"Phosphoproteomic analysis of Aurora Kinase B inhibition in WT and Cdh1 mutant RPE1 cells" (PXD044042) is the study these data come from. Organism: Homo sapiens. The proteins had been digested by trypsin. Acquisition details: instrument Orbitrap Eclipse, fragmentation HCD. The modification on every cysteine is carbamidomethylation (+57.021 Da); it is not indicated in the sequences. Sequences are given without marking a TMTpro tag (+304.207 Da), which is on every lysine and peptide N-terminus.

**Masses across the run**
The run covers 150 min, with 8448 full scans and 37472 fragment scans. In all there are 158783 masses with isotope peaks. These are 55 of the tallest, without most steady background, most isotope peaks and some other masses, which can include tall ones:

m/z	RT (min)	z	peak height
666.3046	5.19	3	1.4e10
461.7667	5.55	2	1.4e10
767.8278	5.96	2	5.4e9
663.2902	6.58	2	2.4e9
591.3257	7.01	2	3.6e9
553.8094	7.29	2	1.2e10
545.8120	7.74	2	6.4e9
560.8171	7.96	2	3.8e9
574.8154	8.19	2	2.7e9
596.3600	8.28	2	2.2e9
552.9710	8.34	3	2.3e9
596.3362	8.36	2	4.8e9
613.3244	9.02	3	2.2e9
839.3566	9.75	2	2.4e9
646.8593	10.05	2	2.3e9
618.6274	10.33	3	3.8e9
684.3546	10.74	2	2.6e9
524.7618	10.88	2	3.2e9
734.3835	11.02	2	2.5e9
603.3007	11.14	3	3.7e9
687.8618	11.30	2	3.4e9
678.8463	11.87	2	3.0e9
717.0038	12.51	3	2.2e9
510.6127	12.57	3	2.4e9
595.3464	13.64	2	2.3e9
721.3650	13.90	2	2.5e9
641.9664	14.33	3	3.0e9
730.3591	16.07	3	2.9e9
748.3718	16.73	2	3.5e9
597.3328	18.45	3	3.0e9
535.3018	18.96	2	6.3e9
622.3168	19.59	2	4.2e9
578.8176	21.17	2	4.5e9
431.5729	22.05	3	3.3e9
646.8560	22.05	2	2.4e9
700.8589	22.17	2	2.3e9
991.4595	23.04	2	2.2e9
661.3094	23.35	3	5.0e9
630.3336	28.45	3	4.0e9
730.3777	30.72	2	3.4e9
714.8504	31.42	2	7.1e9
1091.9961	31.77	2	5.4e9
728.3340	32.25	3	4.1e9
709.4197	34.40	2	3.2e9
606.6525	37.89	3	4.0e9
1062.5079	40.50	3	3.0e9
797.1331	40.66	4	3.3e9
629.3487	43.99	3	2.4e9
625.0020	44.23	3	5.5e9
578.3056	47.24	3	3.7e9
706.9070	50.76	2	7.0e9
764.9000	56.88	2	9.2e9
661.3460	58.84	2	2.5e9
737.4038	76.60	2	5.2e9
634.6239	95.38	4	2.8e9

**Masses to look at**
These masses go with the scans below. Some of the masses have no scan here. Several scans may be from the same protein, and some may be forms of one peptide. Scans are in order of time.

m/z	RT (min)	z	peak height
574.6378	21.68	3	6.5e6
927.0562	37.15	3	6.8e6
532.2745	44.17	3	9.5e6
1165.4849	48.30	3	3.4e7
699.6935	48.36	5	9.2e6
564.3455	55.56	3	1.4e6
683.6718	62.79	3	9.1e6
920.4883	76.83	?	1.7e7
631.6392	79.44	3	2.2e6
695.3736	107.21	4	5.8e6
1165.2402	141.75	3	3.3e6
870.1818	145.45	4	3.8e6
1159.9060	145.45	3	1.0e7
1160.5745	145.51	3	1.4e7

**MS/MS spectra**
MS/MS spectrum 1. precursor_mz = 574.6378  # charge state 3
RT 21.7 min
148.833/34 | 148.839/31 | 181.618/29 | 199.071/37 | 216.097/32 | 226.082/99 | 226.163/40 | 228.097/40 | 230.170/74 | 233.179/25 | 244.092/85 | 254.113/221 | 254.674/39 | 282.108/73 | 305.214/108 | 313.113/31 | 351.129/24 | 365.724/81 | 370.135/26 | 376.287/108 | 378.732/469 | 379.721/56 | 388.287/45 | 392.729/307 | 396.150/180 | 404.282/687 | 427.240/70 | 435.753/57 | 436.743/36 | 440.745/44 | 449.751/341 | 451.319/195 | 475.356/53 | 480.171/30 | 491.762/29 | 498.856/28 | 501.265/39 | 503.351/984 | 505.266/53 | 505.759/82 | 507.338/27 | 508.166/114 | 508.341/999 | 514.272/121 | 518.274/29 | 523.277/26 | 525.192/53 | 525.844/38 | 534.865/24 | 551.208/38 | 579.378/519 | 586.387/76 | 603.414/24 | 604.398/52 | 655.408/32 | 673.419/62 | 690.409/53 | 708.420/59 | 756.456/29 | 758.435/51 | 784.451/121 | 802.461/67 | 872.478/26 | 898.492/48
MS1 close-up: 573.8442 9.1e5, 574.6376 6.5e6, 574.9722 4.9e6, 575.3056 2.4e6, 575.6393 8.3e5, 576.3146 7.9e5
Peptide call: VVTS[Phospho]ENEAGK [secure]
Protein: Nuclear autoantigenic sperm protein (NASP, P49321)
Identified fragments:
508.34 → y2
503.35 → b2
404.28 → b1
579.38 → y3
451.32 → y1
376.29 → a1
305.21 → intact tag
226.08 → internal EN-H2O
244.09 → internal EN
586.39 → b3-H2O
802.46 → b5-H3PO4
673.42 → b4-H3PO4
708.42 → y4
475.36 → a2
690.41 → y4-H2O
604.40 → b3
226.16 → y1++
254.67 → y2++
216.10 → internal EN-CO

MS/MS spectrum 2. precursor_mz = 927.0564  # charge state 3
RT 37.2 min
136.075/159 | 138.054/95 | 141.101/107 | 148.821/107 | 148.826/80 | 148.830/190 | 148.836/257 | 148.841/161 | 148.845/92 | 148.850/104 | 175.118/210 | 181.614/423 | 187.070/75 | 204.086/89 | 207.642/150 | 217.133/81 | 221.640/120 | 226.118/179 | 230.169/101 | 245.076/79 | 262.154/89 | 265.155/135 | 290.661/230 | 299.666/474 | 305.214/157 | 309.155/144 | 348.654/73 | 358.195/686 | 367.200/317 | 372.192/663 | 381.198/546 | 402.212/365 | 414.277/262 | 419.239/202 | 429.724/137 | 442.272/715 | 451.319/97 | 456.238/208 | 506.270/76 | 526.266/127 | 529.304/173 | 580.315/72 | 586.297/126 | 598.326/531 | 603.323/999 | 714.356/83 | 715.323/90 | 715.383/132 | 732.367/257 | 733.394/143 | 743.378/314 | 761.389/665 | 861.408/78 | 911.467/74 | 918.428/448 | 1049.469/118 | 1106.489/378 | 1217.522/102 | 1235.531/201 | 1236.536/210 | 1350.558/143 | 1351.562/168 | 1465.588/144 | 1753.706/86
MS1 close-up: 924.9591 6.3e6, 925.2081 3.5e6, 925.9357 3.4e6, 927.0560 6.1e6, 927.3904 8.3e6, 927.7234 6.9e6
Peptide call: HSS[Phospho]YPAGTEDDEGMGEEPSPFR [secure]
Protein: Bcl2-associated agonist of cell death (BAD, Q92934)
Identified fragments:
603.32 → y5
442.27 → b1
761.39 → b4-H3PO4
381.20 → b4-H3PO4++
598.33 → b3-H3PO4
299.67 → b3-H3PO4++
918.43 → y8
1106.49 → y10
402.21 → y3-NH3
414.28 → a1
732.37 → y6
175.12 → y1
1236.54 → y11 iso1
419.24 → y3
1235.53 → y11
226.12 → internal PAG
529.30 → b2
1351.56 → y12 iso1
136.08 → Y immonium
305.21 → intact tag
1465.59 → y13
1350.56 → y12
429.72 → b5-H3PO4++
265.16 → b2++
586.30 → y5-NH3
221.64 → b1++
1049.47 → y9
1217.52 → y11-H2O
714.36 → y6-H2O
245.08 → internal ED
861.41 → y7
506.27 → y4
187.07 → internal EG
348.65 → b3++

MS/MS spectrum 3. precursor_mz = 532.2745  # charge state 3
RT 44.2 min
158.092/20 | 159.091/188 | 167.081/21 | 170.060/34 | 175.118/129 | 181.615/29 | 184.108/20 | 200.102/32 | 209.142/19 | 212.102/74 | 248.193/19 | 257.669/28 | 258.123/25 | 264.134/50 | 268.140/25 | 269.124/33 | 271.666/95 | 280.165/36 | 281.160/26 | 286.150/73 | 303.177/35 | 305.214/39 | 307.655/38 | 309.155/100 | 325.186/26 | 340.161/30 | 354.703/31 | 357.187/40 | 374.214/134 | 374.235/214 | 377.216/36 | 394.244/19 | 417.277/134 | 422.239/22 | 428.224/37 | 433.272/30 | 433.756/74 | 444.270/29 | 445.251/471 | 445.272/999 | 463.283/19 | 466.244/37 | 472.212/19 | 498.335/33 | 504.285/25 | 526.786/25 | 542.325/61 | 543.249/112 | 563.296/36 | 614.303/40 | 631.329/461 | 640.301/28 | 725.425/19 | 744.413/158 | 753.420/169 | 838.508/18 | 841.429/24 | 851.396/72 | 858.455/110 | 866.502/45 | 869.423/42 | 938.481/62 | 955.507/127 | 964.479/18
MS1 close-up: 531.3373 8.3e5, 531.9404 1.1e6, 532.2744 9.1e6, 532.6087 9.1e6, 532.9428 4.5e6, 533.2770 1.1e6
Peptide call: S[Phospho]APPNLWAAQR [secure]
Protein: Bcl2-associated agonist of cell death (BAD, Q92934)
Identified fragments:
445.27 → b2-H3PO4
445.25 → y4
631.33 → y5
159.09 → W immonium
753.42 → b5-H3PO4
744.41 → y6
374.21 → y3
175.12 → y1
955.51 → y8
543.25 → b2
858.46 → y7
309.16 → internal PPN
212.10 → internal PN
286.15 → y2-NH3
851.40 → b5
938.48 → y8-NH3
542.33 → b3-H3PO4
866.50 → b6-H3PO4
357.19 → y3-NH3
614.30 → y5-NH3
305.21 → intact tag
307.66 → y5-NH3++
428.22 → y4-NH3
303.18 → y2
200.10 → internal AQ
640.30 → b3
325.19 → internal PNL
258.12 → internal WA
526.79 → y9++
841.43 → y7-NH3
422.24 → internal PPNL
184.11 → internal PN-CO
158.09 → y1-NH3
472.21 → b1
964.48 → b6

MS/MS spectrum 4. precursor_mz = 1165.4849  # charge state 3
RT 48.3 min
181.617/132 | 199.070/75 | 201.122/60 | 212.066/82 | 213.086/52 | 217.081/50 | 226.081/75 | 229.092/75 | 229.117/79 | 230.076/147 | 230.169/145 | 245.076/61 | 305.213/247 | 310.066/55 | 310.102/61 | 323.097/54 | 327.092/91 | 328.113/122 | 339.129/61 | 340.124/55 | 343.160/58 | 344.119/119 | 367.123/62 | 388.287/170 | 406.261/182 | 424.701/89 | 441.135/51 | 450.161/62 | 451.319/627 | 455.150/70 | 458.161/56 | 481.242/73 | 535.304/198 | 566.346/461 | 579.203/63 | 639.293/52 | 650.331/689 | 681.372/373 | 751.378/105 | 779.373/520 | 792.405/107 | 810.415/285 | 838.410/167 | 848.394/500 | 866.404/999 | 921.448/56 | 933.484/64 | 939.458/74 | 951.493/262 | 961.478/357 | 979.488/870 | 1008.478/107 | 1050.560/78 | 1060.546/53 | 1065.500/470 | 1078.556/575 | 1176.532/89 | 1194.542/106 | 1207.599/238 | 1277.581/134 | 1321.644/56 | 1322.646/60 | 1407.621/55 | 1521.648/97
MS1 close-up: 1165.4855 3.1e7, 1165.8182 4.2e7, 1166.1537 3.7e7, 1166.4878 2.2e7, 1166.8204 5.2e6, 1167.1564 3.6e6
Peptide call: TEDESLVENNDNIDET[Phospho]EGS[Phospho]EEDDK [secure]
Protein: a variant or close relative of Nuclear autoantigenic sperm protein (NASP, P49321)
Identified fragments:
866.40 → b5
979.49 → b6
650.33 → b3
451.32 → y1
1078.56 → b7
779.37 → b4
848.39 → b5-H2O
1065.50 → y7-H3PO4
566.35 → y2
681.37 → y3
961.48 → b6-H2O
810.42 → y4
951.49 → a6
305.21 → intact tag
1207.60 → b8
535.30 → b2
406.26 → b1
838.41 → a5
230.08 → internal ND
344.12 → internal NND
1008.48 → y6-H3PO4
792.41 → y4-H2O
1194.54 → y8-H3PO4
751.38 → a4
229.12 → internal VE
1050.56 → a7
229.09 → internal NN
199.07 → internal ES-H2O
939.46 → y5
245.08 → internal ED
201.12 → internal SL
1322.65 → b9 iso1
343.16 → internal VEN
1321.64 → b9
921.45 → y5-H2O
458.16 → internal NNDN
1060.55 → b7-H2O
217.08 → internal ES

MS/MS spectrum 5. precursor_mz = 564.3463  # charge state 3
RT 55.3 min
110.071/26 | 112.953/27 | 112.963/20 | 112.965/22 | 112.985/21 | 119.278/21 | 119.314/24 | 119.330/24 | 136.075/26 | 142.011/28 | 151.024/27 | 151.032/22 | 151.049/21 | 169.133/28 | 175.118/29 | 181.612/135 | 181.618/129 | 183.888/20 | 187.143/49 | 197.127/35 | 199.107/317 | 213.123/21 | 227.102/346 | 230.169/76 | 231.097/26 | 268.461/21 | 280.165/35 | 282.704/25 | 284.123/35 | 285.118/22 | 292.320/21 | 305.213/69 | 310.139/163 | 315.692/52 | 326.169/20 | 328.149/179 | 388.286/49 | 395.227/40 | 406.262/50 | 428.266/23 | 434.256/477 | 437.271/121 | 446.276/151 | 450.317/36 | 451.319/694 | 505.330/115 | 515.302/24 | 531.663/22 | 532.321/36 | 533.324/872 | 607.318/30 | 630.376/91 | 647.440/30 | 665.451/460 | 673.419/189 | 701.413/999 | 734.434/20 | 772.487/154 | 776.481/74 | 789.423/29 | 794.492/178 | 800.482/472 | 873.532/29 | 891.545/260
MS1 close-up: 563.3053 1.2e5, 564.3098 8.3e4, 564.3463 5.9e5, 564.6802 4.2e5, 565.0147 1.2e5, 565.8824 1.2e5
Peptide call: EVPAVPETLK [secure]
Protein: Large ribosomal subunit protein uL30 (RPL7, P18124)
Identified fragments:
701.41 → b4
533.32 → b2
451.32 → y1
434.26 → b1
800.48 → b5
665.45 → y3
227.10 → internal PE
199.11 → internal PE-CO
891.55 → y5
673.42 → a4
328.15 → internal PET
794.49 → y4
310.14 → internal PET-H2O
772.49 → a5
446.28 → y5++
437.27 → y5-H2O++
505.33 → a2
630.38 → b3
776.48 → y4-H2O
305.21 → intact tag
406.26 → a1
197.13 → internal VP
647.44 → y3-H2O
873.53 → y5-H2O
169.13 → internal VP-CO
231.10 → internal ET
282.70 → y2++
326.17 → internal VPE

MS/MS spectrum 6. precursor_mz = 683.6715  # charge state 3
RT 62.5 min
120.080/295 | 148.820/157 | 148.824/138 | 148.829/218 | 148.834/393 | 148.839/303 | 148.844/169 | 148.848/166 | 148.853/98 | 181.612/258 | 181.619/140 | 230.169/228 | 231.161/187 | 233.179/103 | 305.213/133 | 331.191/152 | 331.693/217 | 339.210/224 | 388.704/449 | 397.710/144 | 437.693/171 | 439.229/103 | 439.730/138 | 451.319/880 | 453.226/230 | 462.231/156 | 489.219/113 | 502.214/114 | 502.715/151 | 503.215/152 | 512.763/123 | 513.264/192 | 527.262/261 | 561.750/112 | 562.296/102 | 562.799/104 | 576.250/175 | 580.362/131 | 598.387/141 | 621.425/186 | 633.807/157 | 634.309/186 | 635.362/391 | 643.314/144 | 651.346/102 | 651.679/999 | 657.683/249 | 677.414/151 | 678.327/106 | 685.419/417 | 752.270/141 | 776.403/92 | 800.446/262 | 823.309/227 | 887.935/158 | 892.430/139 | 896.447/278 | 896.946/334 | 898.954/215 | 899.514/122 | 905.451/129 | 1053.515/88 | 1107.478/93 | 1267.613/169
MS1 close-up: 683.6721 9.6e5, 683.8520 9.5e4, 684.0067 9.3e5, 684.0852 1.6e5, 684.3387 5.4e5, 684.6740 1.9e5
Peptide call: RMS[Phospho]DEFVDSFK [secure]
Protein: Bcl2-associated agonist of cell death (BAD, Q92934)
Identified fragments:
451.32 → y1
388.70 → b4-H3PO4++
685.42 → y3
120.08 → F immonium
800.45 → y4
453.23 → b5-H3PO4++
231.16 → b1++
634.31 → b8-H3PO4++ iso1
437.69 → b4++
633.81 → b8-H3PO4++
331.19 → b3-H3PO4++
598.39 → y2
305.21 → intact tag
905.45 → b5-H3PO4
899.51 → y5
502.21 → b5++
776.40 → b4-H3PO4

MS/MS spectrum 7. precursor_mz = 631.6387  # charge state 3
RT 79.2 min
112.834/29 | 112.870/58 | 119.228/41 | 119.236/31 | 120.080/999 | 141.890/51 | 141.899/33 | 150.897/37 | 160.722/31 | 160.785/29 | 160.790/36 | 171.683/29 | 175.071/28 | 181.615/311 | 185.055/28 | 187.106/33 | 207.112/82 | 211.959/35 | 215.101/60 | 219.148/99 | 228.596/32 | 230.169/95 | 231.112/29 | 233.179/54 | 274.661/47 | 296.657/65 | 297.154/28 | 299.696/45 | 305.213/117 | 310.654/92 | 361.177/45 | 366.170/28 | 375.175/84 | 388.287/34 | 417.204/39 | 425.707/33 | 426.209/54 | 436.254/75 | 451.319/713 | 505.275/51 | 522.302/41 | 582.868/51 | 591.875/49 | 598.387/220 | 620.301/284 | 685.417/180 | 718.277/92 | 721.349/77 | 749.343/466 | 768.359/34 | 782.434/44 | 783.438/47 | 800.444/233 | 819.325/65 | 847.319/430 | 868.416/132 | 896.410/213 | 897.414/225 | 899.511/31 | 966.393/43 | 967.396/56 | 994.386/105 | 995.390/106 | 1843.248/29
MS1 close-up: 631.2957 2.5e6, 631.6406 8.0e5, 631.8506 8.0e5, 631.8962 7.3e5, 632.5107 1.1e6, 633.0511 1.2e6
Relative to scan 6, this peptide measures about 156.10 Da lighter. Recurring here: scan 6's y1, y2, y3, y4 and y5.
Peptide call: MS[Phospho]DEFVDSFK [secure]
Protein: Bcl2-associated agonist of cell death (BAD, Q92934)
Identified fragments:
120.08 → F immonium
451.32 → y1
749.34 → b4-H3PO4
847.32 → b4
620.30 → b3-H3PO4
800.44 → y4
897.41 → b5-H3PO4 iso1
598.39 → y2
896.41 → b5-H3PO4
685.42 → y3
305.21 → intact tag
995.39 → b5 iso1
994.39 → b5
718.28 → b3
436.25 → b1
819.33 → a4
215.10 → internal VD
505.28 → b2-H3PO4
299.70 → y2++
782.43 → y4-H2O
966.39 → a5
187.11 → internal VD-CO
899.51 → y5

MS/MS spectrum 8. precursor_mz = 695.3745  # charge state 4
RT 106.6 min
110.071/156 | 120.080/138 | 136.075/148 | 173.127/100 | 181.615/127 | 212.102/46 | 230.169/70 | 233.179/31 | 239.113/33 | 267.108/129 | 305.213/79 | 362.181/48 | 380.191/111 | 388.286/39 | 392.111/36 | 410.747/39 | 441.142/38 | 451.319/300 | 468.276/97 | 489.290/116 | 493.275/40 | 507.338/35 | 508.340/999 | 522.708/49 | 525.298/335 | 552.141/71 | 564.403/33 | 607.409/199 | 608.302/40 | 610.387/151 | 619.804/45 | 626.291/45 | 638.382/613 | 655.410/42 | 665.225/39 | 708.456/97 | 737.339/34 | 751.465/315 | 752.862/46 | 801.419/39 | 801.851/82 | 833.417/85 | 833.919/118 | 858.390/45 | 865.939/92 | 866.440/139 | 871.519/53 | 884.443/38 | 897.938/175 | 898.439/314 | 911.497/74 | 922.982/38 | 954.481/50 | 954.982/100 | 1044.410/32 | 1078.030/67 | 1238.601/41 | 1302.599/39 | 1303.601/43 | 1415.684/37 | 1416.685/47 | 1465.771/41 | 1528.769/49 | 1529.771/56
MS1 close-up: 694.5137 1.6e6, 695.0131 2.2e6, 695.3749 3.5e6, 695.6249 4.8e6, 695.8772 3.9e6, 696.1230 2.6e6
Peptide call: YGIICM[Oxidation]EDLIHEIYTVGK [secure]
Protein: Large ribosomal subunit protein uL30 (RPL7, P18124)
Identified fragments:
508.34 → y2
638.38 → b3
525.30 → b2
751.47 → b4
898.44 → b12++ iso1
451.32 → y1
607.41 → y3
897.94 → b12++
110.07 → H immonium
610.39 → a3
136.08 → Y immonium
267.11 → internal HE
833.92 → b11++ iso1
380.19 → internal IHE
954.98 → b13++ iso1
708.46 → y4
468.28 → b1
833.42 → b11++
305.21 → intact tag
911.50 → b5
552.14 → internal CM[Oxidation]ED
1529.77 → b10 iso1
871.52 → y5
954.48 → b13++
1528.77 → b10
362.18 → internal IHE-H2O
1416.69 → b9 iso1
1303.60 → b8 iso1
1238.60 → b8-CH4SO
493.28 → internal LIHE
1302.60 → b8
1415.68 → b9
392.11 → internal M[Oxidation]ED
239.11 → internal HE-CO

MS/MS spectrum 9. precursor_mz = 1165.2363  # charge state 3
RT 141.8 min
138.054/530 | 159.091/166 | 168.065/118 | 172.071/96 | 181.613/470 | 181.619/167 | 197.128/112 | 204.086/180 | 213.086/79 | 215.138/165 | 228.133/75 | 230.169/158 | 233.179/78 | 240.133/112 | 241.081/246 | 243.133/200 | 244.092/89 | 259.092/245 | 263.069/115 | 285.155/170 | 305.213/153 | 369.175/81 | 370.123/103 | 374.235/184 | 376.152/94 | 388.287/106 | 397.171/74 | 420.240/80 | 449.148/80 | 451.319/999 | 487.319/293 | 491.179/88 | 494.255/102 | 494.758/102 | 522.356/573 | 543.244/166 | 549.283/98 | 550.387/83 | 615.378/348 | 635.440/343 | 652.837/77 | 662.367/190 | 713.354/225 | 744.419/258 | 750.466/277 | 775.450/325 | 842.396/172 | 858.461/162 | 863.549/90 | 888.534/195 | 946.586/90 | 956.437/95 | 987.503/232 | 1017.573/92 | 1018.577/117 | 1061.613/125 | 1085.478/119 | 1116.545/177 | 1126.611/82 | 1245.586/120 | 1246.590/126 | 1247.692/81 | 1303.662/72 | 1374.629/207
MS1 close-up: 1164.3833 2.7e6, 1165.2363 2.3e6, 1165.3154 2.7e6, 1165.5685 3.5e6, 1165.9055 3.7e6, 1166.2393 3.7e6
Peptide call: S[Phospho]LQENEEEEIGNLELAWDM[Oxidation]LDLAK [secure]
Protein: Nuclear autoantigenic sperm protein (NASP, P49321)
Identified fragments:
451.32 → y1
522.36 → y2
615.38 → b3-H3PO4
635.44 → y3
487.32 → b2-H3PO4
750.47 → y4
744.42 → b4-H3PO4
241.08 → internal EE-H2O
259.09 → internal EE
987.50 → b6-H3PO4
713.35 → b3
1374.63 → b9-H3PO4
243.13 → internal EI
1116.55 → b7-H3PO4
842.40 → b4
285.16 → internal IGN
159.09 → W immonium
215.14 → internal EI-CO
858.46 → b5-H3PO4
305.21 → intact tag
1246.59 → b8-H3PO4 iso1
1061.61 → y7-CH4SO
1245.59 → b8-H3PO4
1085.48 → b6
263.07 → internal DM[Oxidation]
172.07 → internal GN
956.44 → b5
376.15 → internal DM[Oxidation]L
863.55 → y5
946.59 → y6-CH4SO
244.09 → internal EN
491.18 → internal DM[Oxidation]LD
1247.69 → y8-CH4SO
449.15 → internal WDM[Oxidation]
228.13 → internal NL
Likely co-fragmented peptide: DELILEGNDIELVSNSAALIQQATTVK (3+, m/z 1164.98): b2 549.28, y2 550.39, b3 662.37, b4 775.45, b5 888.53, b6 1017.57, b9 1303.66

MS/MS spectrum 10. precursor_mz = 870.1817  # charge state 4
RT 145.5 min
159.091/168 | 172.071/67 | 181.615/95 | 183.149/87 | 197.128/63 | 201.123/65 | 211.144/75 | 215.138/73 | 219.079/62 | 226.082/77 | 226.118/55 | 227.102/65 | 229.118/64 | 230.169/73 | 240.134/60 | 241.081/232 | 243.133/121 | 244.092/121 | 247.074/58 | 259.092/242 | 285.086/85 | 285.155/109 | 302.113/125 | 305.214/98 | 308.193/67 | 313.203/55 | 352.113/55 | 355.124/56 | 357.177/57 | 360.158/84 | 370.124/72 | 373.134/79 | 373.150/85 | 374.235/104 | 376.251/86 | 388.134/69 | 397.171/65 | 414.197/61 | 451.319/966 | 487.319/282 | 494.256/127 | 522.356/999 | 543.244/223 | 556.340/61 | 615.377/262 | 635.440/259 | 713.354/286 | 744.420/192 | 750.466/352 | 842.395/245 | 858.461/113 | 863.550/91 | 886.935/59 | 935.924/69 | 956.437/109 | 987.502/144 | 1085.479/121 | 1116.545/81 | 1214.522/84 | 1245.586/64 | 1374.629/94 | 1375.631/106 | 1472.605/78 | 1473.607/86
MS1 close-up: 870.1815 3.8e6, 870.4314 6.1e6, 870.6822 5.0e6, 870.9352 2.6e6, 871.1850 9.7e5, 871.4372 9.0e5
Compared with scan 9, the neutral mass is about 15.99 Da lighter. Recurring here: that scan's b4, b5, b6, y1, y2, y3, y4 and y5.
Peptide call: S[Phospho]LQENEEEEIGNLELAWDMLDLAK [secure]
Protein: Nuclear autoantigenic sperm protein (NASP, P49321)
Identified fragments:
522.36 → y2
451.32 → y1
750.47 → y4
713.35 → b3
487.32 → b2-H3PO4
615.38 → b3-H3PO4
635.44 → y3
842.40 → b4
259.09 → internal EE
241.08 → internal EE-H2O
744.42 → b4-H3PO4
159.09 → W immonium
987.50 → b6-H3PO4
302.11 → internal WD
244.09 → internal EN
243.13 → internal EI
1085.48 → b6
858.46 → b5-H3PO4
285.16 → internal IGN
956.44 → b5
1375.63 → b9-H3PO4 iso1
305.21 → intact tag
1374.63 → b9-H3PO4
863.55 → y5
1473.61 → b9 iso1
373.15 → internal AWD
360.16 → internal DML
1214.52 → b7
1116.55 → b7-H3PO4
373.13 → internal ENE
1472.61 → b9
226.08 → internal EN-H2O
215.14 → internal EI-CO
370.12 → internal EEE-H2O
388.13 → internal EEE
172.07 → internal GN
201.12 → internal LD-CO
229.12 → internal LD
1245.59 → b8-H3PO4
219.08 → internal DM-CO
414.20 → internal EIGN
247.07 → internal DM
357.18 → internal NLE
355.12 → internal ENE-H2O

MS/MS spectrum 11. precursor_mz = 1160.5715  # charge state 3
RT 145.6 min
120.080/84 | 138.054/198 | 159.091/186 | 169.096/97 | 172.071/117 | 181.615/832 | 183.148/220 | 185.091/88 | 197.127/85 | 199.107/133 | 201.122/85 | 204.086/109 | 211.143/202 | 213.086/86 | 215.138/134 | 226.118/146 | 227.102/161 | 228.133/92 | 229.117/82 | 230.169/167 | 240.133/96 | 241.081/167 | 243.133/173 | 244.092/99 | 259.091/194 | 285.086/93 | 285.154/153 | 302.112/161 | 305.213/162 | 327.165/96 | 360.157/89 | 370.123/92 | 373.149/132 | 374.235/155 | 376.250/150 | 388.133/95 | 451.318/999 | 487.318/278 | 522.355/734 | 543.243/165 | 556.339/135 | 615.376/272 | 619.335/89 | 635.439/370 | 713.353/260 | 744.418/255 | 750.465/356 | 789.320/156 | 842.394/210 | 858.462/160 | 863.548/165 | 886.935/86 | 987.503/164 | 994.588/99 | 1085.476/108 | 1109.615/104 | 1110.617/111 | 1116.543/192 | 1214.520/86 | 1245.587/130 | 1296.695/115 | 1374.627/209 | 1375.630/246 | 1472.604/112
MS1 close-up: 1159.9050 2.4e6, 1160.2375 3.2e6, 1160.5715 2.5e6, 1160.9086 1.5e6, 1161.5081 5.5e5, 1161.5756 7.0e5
Peptide call: S[Phospho]LQENEEEEIGNLELAWDMLDLAK via the M+2 peak [favoured]; or S[Phospho]LQENEEEEIGN[Deamidated]LELAWDMLDLAK via the M+1 peak [outside chance]
The extra dalton could be deamidation or an isotope peak.
Protein: Nuclear autoantigenic sperm protein (NASP, P49321)
Identified fragments, assuming the first:
451.32 → y1
522.36 → y2
635.44 → y3
750.47 → y4
487.32 → b2-H3PO4
615.38 → b3-H3PO4
713.35 → b3
744.42 → b4-H3PO4
1375.63 → b9-H3PO4 iso1
842.39 → b4
1374.63 → b9-H3PO4
259.09 → internal EE
1116.54 → b7-H3PO4
159.09 → W immonium
243.13 → internal EI
241.08 → internal EE-H2O
863.55 → y5
987.50 → b6-H3PO4
305.21 → intact tag
302.11 → internal WD
858.46 → b5-H3PO4
285.15 → internal IGN
215.14 → internal EI-CO
373.15 → internal AWD
1245.59 → b8-H3PO4
172.07 → internal GN
1472.60 → b9
1110.62 → y7 iso1
1085.48 → b6
1109.62 → y7
244.09 → internal EN
994.59 → y6
388.13 → internal EEE
228.13 → internal NL
370.12 → internal EEE-H2O
360.16 → internal DML
1214.52 → b7
201.12 → internal LD-CO
229.12 → internal LD

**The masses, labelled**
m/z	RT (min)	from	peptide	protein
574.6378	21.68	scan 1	VVTS[Phospho]ENEAGK	NASP
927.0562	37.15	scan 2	HSS[Phospho]YPAGTEDDEGMGEEPSPFR	BAD
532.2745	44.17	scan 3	S[Phospho]APPNLWAAQR	BAD
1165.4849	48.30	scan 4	TEDESLVENNDNIDET[Phospho]EGS[Phospho]EEDDK	a variant or close relative of NASP
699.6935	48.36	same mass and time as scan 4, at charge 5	TEDESLVENNDNIDET[Phospho]EGS[Phospho]EEDDK	a variant or close relative of NASP
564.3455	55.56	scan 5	EVPAVPETLK	RPL7
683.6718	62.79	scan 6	RMS[Phospho]DEFVDSFK	BAD
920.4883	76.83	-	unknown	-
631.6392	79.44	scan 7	MS[Phospho]DEFVDSFK	BAD
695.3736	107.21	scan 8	YGIICM[Oxidation]EDLIHEIYTVGK	RPL7
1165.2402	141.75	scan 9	S[Phospho]LQENEEEEIGNLELAWDM[Oxidation]LDLAK	NASP
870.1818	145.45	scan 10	S[Phospho]LQENEEEEIGNLELAWDMLDLAK	NASP
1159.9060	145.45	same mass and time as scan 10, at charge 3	S[Phospho]LQENEEEEIGNLELAWDMLDLAK	NASP
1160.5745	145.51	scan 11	S[Phospho]LQENEEEEIGNLELAWDMLDLAK via the M+2 peak (uncertain)	NASP

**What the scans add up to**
- Scans 1, 4, 9, 10 and 11: 3 peptides of Nuclear autoantigenic sperm protein (NASP, P49321) or of its close relatives.
- Scans 2, 3, 6 and 7: 4 peptides of Bcl2-associated agonist of cell death (BAD, Q92934). These scans cover residues 73-94, 99-109 and 116-126 of its 168 residues.
- Scans 5 and 8: 2 peptides of Large ribosomal subunit protein uL30 (RPL7, P18124). These scans cover residues 10-19 and 182-199 of its 248 residues.